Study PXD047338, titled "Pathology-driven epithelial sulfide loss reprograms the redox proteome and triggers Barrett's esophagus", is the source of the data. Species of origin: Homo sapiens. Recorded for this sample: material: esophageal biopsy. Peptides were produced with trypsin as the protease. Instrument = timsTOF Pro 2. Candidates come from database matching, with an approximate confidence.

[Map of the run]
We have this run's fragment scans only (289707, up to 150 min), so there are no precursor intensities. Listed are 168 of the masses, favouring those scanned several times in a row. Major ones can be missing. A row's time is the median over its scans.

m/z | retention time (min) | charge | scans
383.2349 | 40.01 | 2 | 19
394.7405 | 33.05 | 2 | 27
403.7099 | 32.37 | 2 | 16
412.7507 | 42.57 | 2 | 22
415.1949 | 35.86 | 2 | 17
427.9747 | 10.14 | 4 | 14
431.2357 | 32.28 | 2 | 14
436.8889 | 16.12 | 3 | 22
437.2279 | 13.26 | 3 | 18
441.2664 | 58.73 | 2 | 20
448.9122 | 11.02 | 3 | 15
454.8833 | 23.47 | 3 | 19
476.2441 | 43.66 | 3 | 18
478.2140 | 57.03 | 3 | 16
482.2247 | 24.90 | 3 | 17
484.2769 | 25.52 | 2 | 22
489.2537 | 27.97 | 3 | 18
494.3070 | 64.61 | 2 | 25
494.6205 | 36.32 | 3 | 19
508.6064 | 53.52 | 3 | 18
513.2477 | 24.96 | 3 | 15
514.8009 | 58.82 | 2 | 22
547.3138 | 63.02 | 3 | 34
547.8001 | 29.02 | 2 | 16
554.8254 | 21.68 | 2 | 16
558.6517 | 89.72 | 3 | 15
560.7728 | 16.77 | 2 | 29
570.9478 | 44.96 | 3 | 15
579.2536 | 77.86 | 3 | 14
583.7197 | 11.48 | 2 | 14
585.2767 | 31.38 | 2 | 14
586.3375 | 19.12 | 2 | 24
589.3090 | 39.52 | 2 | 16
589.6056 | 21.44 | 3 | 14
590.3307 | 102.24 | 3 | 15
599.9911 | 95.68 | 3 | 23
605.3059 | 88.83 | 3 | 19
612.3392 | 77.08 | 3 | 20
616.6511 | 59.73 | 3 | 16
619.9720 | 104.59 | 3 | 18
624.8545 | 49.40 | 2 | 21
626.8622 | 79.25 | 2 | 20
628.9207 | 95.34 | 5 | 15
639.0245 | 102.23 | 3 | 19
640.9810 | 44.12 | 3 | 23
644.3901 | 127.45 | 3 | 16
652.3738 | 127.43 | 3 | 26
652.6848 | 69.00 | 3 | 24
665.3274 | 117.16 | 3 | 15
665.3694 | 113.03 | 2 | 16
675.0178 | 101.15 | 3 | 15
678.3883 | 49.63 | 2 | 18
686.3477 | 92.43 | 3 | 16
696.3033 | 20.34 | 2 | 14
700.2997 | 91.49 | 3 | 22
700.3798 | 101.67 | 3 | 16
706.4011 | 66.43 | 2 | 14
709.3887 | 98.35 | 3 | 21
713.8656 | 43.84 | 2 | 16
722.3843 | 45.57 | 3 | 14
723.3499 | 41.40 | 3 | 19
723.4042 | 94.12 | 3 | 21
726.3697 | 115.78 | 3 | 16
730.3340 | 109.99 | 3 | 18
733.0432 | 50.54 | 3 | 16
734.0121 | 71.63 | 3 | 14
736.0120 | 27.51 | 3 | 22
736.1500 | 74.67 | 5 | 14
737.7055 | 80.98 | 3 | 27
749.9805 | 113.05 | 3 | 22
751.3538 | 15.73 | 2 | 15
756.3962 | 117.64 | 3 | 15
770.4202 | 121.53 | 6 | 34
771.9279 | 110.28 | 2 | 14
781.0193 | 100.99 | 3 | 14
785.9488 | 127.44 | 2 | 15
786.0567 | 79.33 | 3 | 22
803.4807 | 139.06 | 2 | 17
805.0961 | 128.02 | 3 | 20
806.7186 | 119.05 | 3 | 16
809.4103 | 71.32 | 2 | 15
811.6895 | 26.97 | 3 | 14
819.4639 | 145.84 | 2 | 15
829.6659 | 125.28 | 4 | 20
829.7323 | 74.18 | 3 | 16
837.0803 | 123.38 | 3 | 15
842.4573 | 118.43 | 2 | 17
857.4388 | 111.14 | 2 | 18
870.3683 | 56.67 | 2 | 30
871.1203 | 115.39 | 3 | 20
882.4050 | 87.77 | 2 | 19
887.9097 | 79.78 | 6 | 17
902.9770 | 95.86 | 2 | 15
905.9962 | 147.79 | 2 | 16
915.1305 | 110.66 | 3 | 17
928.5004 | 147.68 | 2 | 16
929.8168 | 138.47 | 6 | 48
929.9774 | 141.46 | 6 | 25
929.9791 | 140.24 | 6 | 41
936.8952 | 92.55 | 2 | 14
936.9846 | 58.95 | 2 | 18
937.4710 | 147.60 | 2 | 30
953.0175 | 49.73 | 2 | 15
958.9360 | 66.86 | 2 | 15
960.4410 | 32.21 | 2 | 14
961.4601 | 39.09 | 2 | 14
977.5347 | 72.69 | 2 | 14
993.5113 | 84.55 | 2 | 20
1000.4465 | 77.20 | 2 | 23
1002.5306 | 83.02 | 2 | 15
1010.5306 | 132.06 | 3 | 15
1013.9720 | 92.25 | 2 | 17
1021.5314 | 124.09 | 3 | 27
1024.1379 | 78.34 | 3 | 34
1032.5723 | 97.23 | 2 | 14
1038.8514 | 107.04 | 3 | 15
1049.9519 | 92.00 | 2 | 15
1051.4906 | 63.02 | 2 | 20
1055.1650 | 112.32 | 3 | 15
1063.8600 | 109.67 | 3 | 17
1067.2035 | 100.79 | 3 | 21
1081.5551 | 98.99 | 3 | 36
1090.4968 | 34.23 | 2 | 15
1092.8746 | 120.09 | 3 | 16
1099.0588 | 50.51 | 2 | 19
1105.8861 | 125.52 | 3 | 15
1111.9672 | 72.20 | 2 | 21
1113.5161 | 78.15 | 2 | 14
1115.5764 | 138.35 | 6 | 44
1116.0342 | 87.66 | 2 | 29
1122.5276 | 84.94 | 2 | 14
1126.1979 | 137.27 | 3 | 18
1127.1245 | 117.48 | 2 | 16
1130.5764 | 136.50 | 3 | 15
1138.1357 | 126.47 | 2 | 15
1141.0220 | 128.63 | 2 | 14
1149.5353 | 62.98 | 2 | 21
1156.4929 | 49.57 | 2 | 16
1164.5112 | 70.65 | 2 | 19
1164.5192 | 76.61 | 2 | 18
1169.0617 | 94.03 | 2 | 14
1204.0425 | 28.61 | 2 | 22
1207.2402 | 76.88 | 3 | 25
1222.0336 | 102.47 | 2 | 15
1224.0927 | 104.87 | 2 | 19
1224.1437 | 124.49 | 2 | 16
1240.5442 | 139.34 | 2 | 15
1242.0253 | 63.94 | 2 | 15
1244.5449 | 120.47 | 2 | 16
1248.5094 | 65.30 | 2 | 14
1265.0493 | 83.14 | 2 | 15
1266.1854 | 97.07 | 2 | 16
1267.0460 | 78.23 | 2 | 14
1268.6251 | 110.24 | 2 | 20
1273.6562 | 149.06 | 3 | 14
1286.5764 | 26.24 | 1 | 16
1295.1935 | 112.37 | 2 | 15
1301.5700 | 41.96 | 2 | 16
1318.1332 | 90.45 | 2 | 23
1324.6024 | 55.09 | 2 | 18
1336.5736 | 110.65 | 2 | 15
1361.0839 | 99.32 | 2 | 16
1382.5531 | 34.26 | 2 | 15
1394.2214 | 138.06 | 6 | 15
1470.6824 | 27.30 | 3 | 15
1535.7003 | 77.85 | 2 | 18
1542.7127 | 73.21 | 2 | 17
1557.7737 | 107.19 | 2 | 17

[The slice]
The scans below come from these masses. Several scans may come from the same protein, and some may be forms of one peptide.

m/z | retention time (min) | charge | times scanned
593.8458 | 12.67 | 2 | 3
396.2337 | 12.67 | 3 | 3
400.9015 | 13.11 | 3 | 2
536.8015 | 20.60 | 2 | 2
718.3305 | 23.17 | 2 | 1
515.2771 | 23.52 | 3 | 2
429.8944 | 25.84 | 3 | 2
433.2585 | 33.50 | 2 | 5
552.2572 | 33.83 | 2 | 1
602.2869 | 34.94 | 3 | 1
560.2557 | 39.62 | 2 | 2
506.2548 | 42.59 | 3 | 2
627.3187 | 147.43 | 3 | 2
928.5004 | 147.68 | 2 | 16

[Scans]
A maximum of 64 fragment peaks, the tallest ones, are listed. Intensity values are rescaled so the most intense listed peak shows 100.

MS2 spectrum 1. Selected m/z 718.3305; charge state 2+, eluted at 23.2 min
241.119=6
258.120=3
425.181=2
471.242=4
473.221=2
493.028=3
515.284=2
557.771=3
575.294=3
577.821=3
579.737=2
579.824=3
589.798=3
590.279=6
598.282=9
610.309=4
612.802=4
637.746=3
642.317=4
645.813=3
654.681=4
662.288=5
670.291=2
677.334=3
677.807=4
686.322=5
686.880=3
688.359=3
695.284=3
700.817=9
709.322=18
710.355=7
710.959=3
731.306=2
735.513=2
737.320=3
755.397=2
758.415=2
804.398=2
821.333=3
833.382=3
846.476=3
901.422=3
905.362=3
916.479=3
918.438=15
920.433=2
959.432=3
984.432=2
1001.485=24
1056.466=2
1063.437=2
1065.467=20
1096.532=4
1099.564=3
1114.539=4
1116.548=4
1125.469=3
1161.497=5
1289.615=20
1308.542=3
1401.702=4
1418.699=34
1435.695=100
Putative peptide: EQIM[Oxidation]M[Dioxidation]LEHTQK
Conf.: 90%
Lower-ranked matches: nothing close
Peak labels:
642.317 → y5
755.397 → y6 +L
918.438 → y7 +M[Dioxidation]
1065.467 → y8 +M[Oxidation]
1161.497 → b9
901.422 → y7-NH3
905.362 → b7-H2O
709.322 → prec-H2O++

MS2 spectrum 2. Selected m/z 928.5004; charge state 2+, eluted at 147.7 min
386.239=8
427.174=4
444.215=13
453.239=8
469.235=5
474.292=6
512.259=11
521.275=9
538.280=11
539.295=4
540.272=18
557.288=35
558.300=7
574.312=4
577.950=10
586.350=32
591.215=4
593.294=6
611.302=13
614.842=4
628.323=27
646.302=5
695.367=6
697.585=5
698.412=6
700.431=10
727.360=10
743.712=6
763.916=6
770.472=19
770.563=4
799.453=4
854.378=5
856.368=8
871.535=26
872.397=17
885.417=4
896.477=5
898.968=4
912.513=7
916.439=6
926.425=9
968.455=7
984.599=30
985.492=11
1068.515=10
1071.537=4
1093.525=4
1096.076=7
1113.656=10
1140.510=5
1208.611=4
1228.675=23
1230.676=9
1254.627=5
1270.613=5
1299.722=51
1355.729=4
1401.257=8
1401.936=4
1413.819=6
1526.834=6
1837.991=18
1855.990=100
Putative peptide: TLDNLADELTAILSAPAK
Conf.: 99%
Lower-ranked matches: nothing close
Peak labels:
386.239 → y4
586.350 → y6 +LS
770.472 → y8 +AI
871.535 → y9 +T
984.599 → y10 +L
1113.656 → y11 +E
1228.675 → y12 +D
614.842 → y12++
1299.722 → y13 +A
1526.834 → y15 +NL
763.916 → y15++
444.215 → b4
557.288 → b5 +L
628.323 → b6 +A
872.397 → b8 +DE
985.492 → b9 +L
427.174 → b4-NH3
540.272 → b5-NH3
611.302 → b6-NH3
854.378 → b8-H2O
968.455 → b9-NH3
1068.515 → b10-H2O
1855.990 → prec

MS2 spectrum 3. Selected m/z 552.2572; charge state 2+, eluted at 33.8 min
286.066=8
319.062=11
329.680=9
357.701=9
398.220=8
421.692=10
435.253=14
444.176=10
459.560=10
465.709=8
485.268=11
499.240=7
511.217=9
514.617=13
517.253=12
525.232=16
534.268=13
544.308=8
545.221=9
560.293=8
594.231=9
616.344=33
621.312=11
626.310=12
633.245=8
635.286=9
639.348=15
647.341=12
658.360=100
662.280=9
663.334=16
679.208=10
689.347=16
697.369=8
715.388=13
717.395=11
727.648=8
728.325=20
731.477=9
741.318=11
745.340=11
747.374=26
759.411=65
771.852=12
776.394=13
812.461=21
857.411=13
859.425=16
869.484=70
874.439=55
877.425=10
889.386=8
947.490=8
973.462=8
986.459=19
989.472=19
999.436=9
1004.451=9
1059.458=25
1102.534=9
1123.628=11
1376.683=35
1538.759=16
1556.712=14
Putative peptide: NDDTPW[Oxidation]IAR
Conf.: 55%
Lower-ranked matches: NDDTP[Oxidation]WIAR [20%]; something unlisted [25%]
The site of the modification is ambiguous.
Peak labels for the first candidate:
658.360 → y5
759.411 → y6 +T
874.439 → y7 +D
989.472 → y8 +D
857.411 → y7-NH3

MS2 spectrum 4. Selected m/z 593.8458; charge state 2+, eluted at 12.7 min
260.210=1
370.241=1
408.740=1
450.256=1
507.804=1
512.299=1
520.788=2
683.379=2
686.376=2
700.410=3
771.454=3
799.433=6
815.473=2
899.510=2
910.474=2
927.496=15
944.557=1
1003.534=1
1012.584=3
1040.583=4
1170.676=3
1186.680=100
Putative peptide: SRKENIAQLK
Conf.: 90%
Lower-ranked matches: nothing close
Peak labels:
815.473 → y7
799.433 → b7
927.496 → b8 +Q
1040.583 → b9 +L
520.788 → b9++
370.241 → y3-H2O
910.474 → b8-NH3
1012.584 → a9
1186.680 → prec

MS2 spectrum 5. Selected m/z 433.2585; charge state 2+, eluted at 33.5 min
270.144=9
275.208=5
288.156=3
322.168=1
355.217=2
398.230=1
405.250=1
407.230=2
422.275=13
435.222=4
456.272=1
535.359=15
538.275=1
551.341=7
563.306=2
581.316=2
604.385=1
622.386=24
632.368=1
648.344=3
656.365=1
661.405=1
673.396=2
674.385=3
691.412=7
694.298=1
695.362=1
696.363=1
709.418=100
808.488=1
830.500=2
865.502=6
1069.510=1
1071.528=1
Putative peptide: GVSSLFKK
Conf.: 99%
Lower-ranked matches: nothing close
Peak labels:
275.208 → y2 +KK
422.275 → y3 +F
535.359 → y4 +L
622.386 → y5 +S
709.418 → y6 +S
355.217 → y6++
808.488 → y7 +V
405.250 → y3-NH3
604.385 → y5-H2O
691.412 → y6-H2O
270.144 → internal SSL-H2O
288.156 → internal SSL
435.222 → internal SSLF

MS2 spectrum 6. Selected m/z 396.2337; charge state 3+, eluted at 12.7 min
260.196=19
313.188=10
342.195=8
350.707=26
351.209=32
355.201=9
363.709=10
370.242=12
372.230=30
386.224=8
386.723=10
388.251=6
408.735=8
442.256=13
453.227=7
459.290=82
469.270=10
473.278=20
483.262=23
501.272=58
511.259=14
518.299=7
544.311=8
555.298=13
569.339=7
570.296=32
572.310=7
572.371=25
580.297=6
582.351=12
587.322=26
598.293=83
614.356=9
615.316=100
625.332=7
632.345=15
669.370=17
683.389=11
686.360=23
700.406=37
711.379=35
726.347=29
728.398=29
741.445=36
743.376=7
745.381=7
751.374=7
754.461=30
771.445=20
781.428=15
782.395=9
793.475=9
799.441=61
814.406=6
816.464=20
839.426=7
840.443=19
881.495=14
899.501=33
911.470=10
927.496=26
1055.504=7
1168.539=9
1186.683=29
Putative peptide: SRKENIAQLK
Conf.: 99%
Lower-ranked matches: nothing close
Peak labels:
260.196 → y2 +LK
388.251 → y3 +Q
459.290 → y4 +A
572.371 → y5 +I
372.230 → b3 +SRK
501.272 → b4 +E
615.316 → b5 +N
728.398 → b6 +I
799.441 → b7 +A
927.496 → b8 +Q
370.242 → y3-H2O
442.256 → y4-NH3
355.201 → b3-NH3
483.262 → b4-H2O
598.293 → b5-NH3
711.379 → b6-NH3
781.428 → b7-H2O
782.395 → b7-NH3
473.278 → a4
587.322 → a5
700.406 → a6
771.445 → a7
899.501 → a8
1186.683 → prec

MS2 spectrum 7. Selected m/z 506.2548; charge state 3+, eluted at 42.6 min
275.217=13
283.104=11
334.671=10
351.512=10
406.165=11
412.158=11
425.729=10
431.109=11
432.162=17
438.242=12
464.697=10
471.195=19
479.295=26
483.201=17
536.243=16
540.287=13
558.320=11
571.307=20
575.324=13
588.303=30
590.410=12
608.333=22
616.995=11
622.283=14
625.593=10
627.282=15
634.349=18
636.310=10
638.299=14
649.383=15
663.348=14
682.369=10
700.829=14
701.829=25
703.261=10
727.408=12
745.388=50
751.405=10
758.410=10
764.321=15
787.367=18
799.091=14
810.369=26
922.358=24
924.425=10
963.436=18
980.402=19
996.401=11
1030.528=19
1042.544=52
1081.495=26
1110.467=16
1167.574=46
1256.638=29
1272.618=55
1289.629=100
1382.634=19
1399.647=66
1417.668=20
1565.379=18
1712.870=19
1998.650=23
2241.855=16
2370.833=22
Putative peptide: VQNDW[Oxidation]LHEGFKK
Conf.: 55%
Lower-ranked matches: something unlisted [45%]
Peak labels:
479.295 → y4
608.333 → y5 +E
745.388 → y6 +H
588.303 → y9++ +DW[Oxidation]L
1289.629 → y10 +N
1417.668 → y11 +Q
1042.544 → y8-H2O
1272.618 → y10-NH3
636.310 → y10-H2O++
1399.647 → y11-H2O
700.829 → y11-NH3++
471.195 → internal HEGF

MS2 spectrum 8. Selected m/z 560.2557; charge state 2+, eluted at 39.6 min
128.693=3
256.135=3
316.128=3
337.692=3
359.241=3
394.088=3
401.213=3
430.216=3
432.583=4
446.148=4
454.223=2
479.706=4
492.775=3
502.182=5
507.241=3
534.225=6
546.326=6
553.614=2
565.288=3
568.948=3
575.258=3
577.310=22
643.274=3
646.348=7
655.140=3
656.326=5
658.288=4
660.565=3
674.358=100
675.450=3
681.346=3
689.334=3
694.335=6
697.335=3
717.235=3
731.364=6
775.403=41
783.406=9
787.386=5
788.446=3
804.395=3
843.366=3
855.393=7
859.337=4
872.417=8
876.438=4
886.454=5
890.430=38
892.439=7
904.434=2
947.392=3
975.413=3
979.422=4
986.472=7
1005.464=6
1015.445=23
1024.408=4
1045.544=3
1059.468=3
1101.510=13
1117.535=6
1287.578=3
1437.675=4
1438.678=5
Putative peptide: NDDTPW[Dioxidation]IAR
Conf.: 90%
Lower-ranked matches: nothing close
Peak labels:
359.241 → y3 +IAR
577.310 → y4 +W[Dioxidation]
674.358 → y5 +P
775.403 → y6 +T
890.430 → y7 +D
1005.464 → y8 +D
446.148 → b4
872.417 → y7-H2O
316.128 → internal PW[Dioxidation]

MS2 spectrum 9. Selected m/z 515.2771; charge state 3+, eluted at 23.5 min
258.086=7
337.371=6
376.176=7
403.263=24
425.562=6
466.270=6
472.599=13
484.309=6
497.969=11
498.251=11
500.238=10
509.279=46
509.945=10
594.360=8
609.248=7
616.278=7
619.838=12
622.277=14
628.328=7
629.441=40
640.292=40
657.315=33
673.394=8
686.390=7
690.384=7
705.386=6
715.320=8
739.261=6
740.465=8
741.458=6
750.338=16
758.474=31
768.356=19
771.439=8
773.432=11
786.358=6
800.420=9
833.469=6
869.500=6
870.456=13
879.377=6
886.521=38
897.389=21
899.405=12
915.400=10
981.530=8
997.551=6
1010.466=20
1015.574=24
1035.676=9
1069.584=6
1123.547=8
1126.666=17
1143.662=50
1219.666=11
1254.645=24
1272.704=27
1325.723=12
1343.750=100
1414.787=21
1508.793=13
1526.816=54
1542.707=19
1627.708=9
Putative peptide: EAAEKEQELLKQK
Conf.: 99%
Lower-ranked matches: nothing close
Peak labels:
403.263 → y3 +KQK
629.441 → y5 +LL
758.474 → y6 +E
886.521 → y7 +Q
1015.574 → y8 +E
1143.662 → y9 +K
1272.704 → y10 +E
1343.750 → y11 +A
1414.787 → y12 +A
786.358 → b7
915.400 → b8 +E
740.465 → y6-H2O
741.458 → y6-NH3
869.500 → y7-NH3
997.551 → y8-H2O
1325.723 → y11-H2O
640.292 → b6-H2O
768.356 → b7-H2O
897.389 → b8-H2O
1010.466 → b9-H2O
1123.547 → b10-H2O
509.279 → prec-H2O+++
484.309 → internal ELLK

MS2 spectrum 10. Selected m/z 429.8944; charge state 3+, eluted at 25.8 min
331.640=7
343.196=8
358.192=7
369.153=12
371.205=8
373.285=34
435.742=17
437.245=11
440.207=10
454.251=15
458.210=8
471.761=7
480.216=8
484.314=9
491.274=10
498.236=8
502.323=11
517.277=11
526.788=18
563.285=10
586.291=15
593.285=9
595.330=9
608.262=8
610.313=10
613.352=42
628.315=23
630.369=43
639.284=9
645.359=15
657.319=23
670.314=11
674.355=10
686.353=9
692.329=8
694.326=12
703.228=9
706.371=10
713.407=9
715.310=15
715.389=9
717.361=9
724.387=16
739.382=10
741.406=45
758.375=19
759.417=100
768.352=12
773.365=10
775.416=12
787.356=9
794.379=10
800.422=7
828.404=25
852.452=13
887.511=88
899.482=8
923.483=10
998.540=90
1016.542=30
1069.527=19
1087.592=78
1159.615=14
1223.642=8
Against scan 9, the neutral mass is about 256.15 Da lighter. Shifted by that mass: scan 9's y5 to 373.285 (y3 here), y6 to 502.323 (y4 here), y7 to 630.369 (y5 here), y8 to 759.417 (y6 here), y9 to 887.511 (y7 here).
Putative peptide: EAAEKEQELLK
Conf.: 99%
Lower-ranked matches: nothing close
Peak labels:
373.285 → y3 +LLK
502.323 → y4 +E
630.369 → y5 +Q
759.417 → y6 +E
887.511 → y7 +K
1016.542 → y8 +E
1087.592 → y9 +A
458.210 → b8++
484.314 → y4-H2O
613.352 → y5-NH3
741.406 → y6-H2O
371.205 → y6-H2O++
435.742 → y7-NH3++
998.540 → y8-H2O
768.352 → b7-H2O

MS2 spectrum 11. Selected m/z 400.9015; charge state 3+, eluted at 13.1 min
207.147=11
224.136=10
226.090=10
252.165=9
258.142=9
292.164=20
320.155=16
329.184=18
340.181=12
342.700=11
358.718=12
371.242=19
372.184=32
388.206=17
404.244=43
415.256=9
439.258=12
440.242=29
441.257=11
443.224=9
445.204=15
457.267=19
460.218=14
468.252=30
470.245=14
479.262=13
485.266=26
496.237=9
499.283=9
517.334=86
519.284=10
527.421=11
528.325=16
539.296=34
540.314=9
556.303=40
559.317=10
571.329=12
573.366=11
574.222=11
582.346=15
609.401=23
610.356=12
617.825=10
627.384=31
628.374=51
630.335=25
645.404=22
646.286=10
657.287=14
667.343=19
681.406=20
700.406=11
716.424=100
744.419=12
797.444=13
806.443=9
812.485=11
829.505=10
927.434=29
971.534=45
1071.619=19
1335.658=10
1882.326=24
Putative peptide: KENIAQLKEK
Conf.: 99%
Lower-ranked matches: nothing close
Peak labels:
404.244 → y3 +KEK
517.334 → y4 +L
716.424 → y6 +AQ
358.718 → y6++
829.505 → y7 +I
415.256 → y7++
258.142 → b2 +KE
372.184 → b3 +N
485.266 → b4 +I
556.303 → b5 +A
797.444 → b7 +QL
812.485 → y7-NH3
519.284 → b9-NH3++
499.283 → internal QLKE

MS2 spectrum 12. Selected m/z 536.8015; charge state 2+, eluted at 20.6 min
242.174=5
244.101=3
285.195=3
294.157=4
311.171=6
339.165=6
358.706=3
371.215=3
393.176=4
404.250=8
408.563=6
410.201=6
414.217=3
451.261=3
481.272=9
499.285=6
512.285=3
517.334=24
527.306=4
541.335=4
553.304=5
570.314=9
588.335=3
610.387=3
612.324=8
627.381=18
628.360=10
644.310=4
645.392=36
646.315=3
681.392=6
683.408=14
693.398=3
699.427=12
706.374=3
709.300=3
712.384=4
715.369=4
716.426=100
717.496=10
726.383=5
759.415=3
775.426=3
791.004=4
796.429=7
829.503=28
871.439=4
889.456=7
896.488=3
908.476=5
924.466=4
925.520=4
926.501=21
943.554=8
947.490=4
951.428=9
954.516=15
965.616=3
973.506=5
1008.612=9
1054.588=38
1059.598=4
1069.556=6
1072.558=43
Against scan 11, the neutral mass is about 128.09 Da lighter. Recurring here: scan 11's y3, y4, y6 and y7.
Putative peptide: ENIAQLKEK
Conf.: 99%
Lower-ranked matches: nothing close
Peak labels:
404.250 → y3 +KEK
517.334 → y4 +L
645.392 → y5 +Q
716.426 → y6 +A
829.503 → y7 +I
943.554 → y8 +N
926.501 → b8
627.381 → y5-H2O
628.360 → y5-NH3
339.165 → b3-H2O
410.201 → b4-H2O
908.476 → b8-H2O
499.285 → internal QLKE

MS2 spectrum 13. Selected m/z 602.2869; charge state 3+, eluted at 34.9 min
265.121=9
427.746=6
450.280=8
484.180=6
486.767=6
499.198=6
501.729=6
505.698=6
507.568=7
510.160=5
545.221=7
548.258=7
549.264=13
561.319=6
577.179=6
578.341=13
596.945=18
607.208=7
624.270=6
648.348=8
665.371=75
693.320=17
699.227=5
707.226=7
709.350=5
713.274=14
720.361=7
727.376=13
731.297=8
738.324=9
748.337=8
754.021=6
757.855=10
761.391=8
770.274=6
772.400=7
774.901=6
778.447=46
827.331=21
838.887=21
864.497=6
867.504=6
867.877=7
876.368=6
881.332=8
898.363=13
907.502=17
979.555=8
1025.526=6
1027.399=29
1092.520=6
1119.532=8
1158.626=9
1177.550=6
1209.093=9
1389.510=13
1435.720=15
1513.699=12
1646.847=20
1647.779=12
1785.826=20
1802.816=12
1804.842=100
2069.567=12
Putative peptide: KYEEM[Dioxidation]NAEISQFKR
Conf.: 85%
Lower-ranked matches: something unlisted [15%]
Peak labels:
450.280 → y3 +FKR
578.341 → y4 +Q
665.371 → y5 +S
778.447 → y6 +I
907.502 → y7 +E
1513.699 → y12
838.887 → y13++ +Y
713.274 → b5
827.331 → b6 +N
898.363 → b7 +A
1027.399 → b8 +E
561.319 → y4-NH3
648.348 → y5-NH3
748.337 → y12-H2O++
881.332 → b7-NH3
505.698 → b8-NH3++
1804.842 → prec

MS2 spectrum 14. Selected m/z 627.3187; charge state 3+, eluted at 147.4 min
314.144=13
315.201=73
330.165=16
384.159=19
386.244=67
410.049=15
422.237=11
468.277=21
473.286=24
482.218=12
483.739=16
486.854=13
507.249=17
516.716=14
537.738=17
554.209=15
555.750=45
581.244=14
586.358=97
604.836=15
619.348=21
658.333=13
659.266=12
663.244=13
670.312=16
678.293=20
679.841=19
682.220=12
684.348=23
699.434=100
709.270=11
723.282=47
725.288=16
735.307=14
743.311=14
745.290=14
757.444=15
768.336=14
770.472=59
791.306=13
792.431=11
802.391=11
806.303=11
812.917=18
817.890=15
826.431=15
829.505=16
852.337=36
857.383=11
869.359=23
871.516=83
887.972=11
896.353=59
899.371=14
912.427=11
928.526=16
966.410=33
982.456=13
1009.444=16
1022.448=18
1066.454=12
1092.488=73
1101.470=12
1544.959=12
Putative peptide: TLDNLADELTAILSAPAK and an aluminium ion in place of three protons (+23.958 Da), position not fixed by the fragments
Conf.: 40%
Lower-ranked matches: something unlisted [60%]
Peak labels:
315.201 → y3 +PAK
386.244 → y4 +A
586.358 → y6 +LS
699.434 → y7 +I
770.472 → y8 +A
871.516 → y9 +T
330.165 → b3 +TLD
896.353 → b8
1009.444 → b9 +L
1092.488 → b10-H2O

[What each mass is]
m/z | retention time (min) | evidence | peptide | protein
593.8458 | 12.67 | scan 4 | SRKENIAQLK | GBP6
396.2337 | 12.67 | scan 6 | SRKENIAQLK | GBP6
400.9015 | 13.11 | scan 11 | KENIAQLKEK | GBP6
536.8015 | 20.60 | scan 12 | ENIAQLKEK | GBP6
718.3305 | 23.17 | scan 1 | EQIM[Oxidation]M[Dioxidation]LEHTQK | GBP6
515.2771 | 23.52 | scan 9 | EAAEKEQELLKQK | GBP6
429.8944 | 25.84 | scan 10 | EAAEKEQELLK | GBP6
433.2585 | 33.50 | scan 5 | GVSSLFKK | GBP6
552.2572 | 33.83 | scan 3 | NDDTPW[Oxidation]IAR (uncertain) | GBP6, if the peptide is right
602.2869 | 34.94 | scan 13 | KYEEM[Dioxidation]NAEISQFKR | GBP6
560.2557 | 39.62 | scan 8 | NDDTPW[Dioxidation]IAR | GBP6
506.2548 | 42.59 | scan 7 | VQNDW[Oxidation]LHEGFKK (uncertain) | GBP6, if the peptide is right
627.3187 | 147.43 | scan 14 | TLDNLADELTAILSAPAK, carrying an aluminium ion in place of three protons (+23.958 Da) at an undetermined site (only a guess) | GBP6, if the peptide is right
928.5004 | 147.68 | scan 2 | TLDNLADELTAILSAPAK | GBP6

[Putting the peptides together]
- Scans 1, 2, 4, 5, 6, 8, 9, 10, 11, 12 and 13: 10 peptides of Guanylate-binding protein 6 (GBP6, Q6ZN66). These scans cover residues 496-508, 522-533, 544-554, 567-580, 587-613 and 621-628 of its 633 residues. Scans 3, 7 and 14 may belong here too.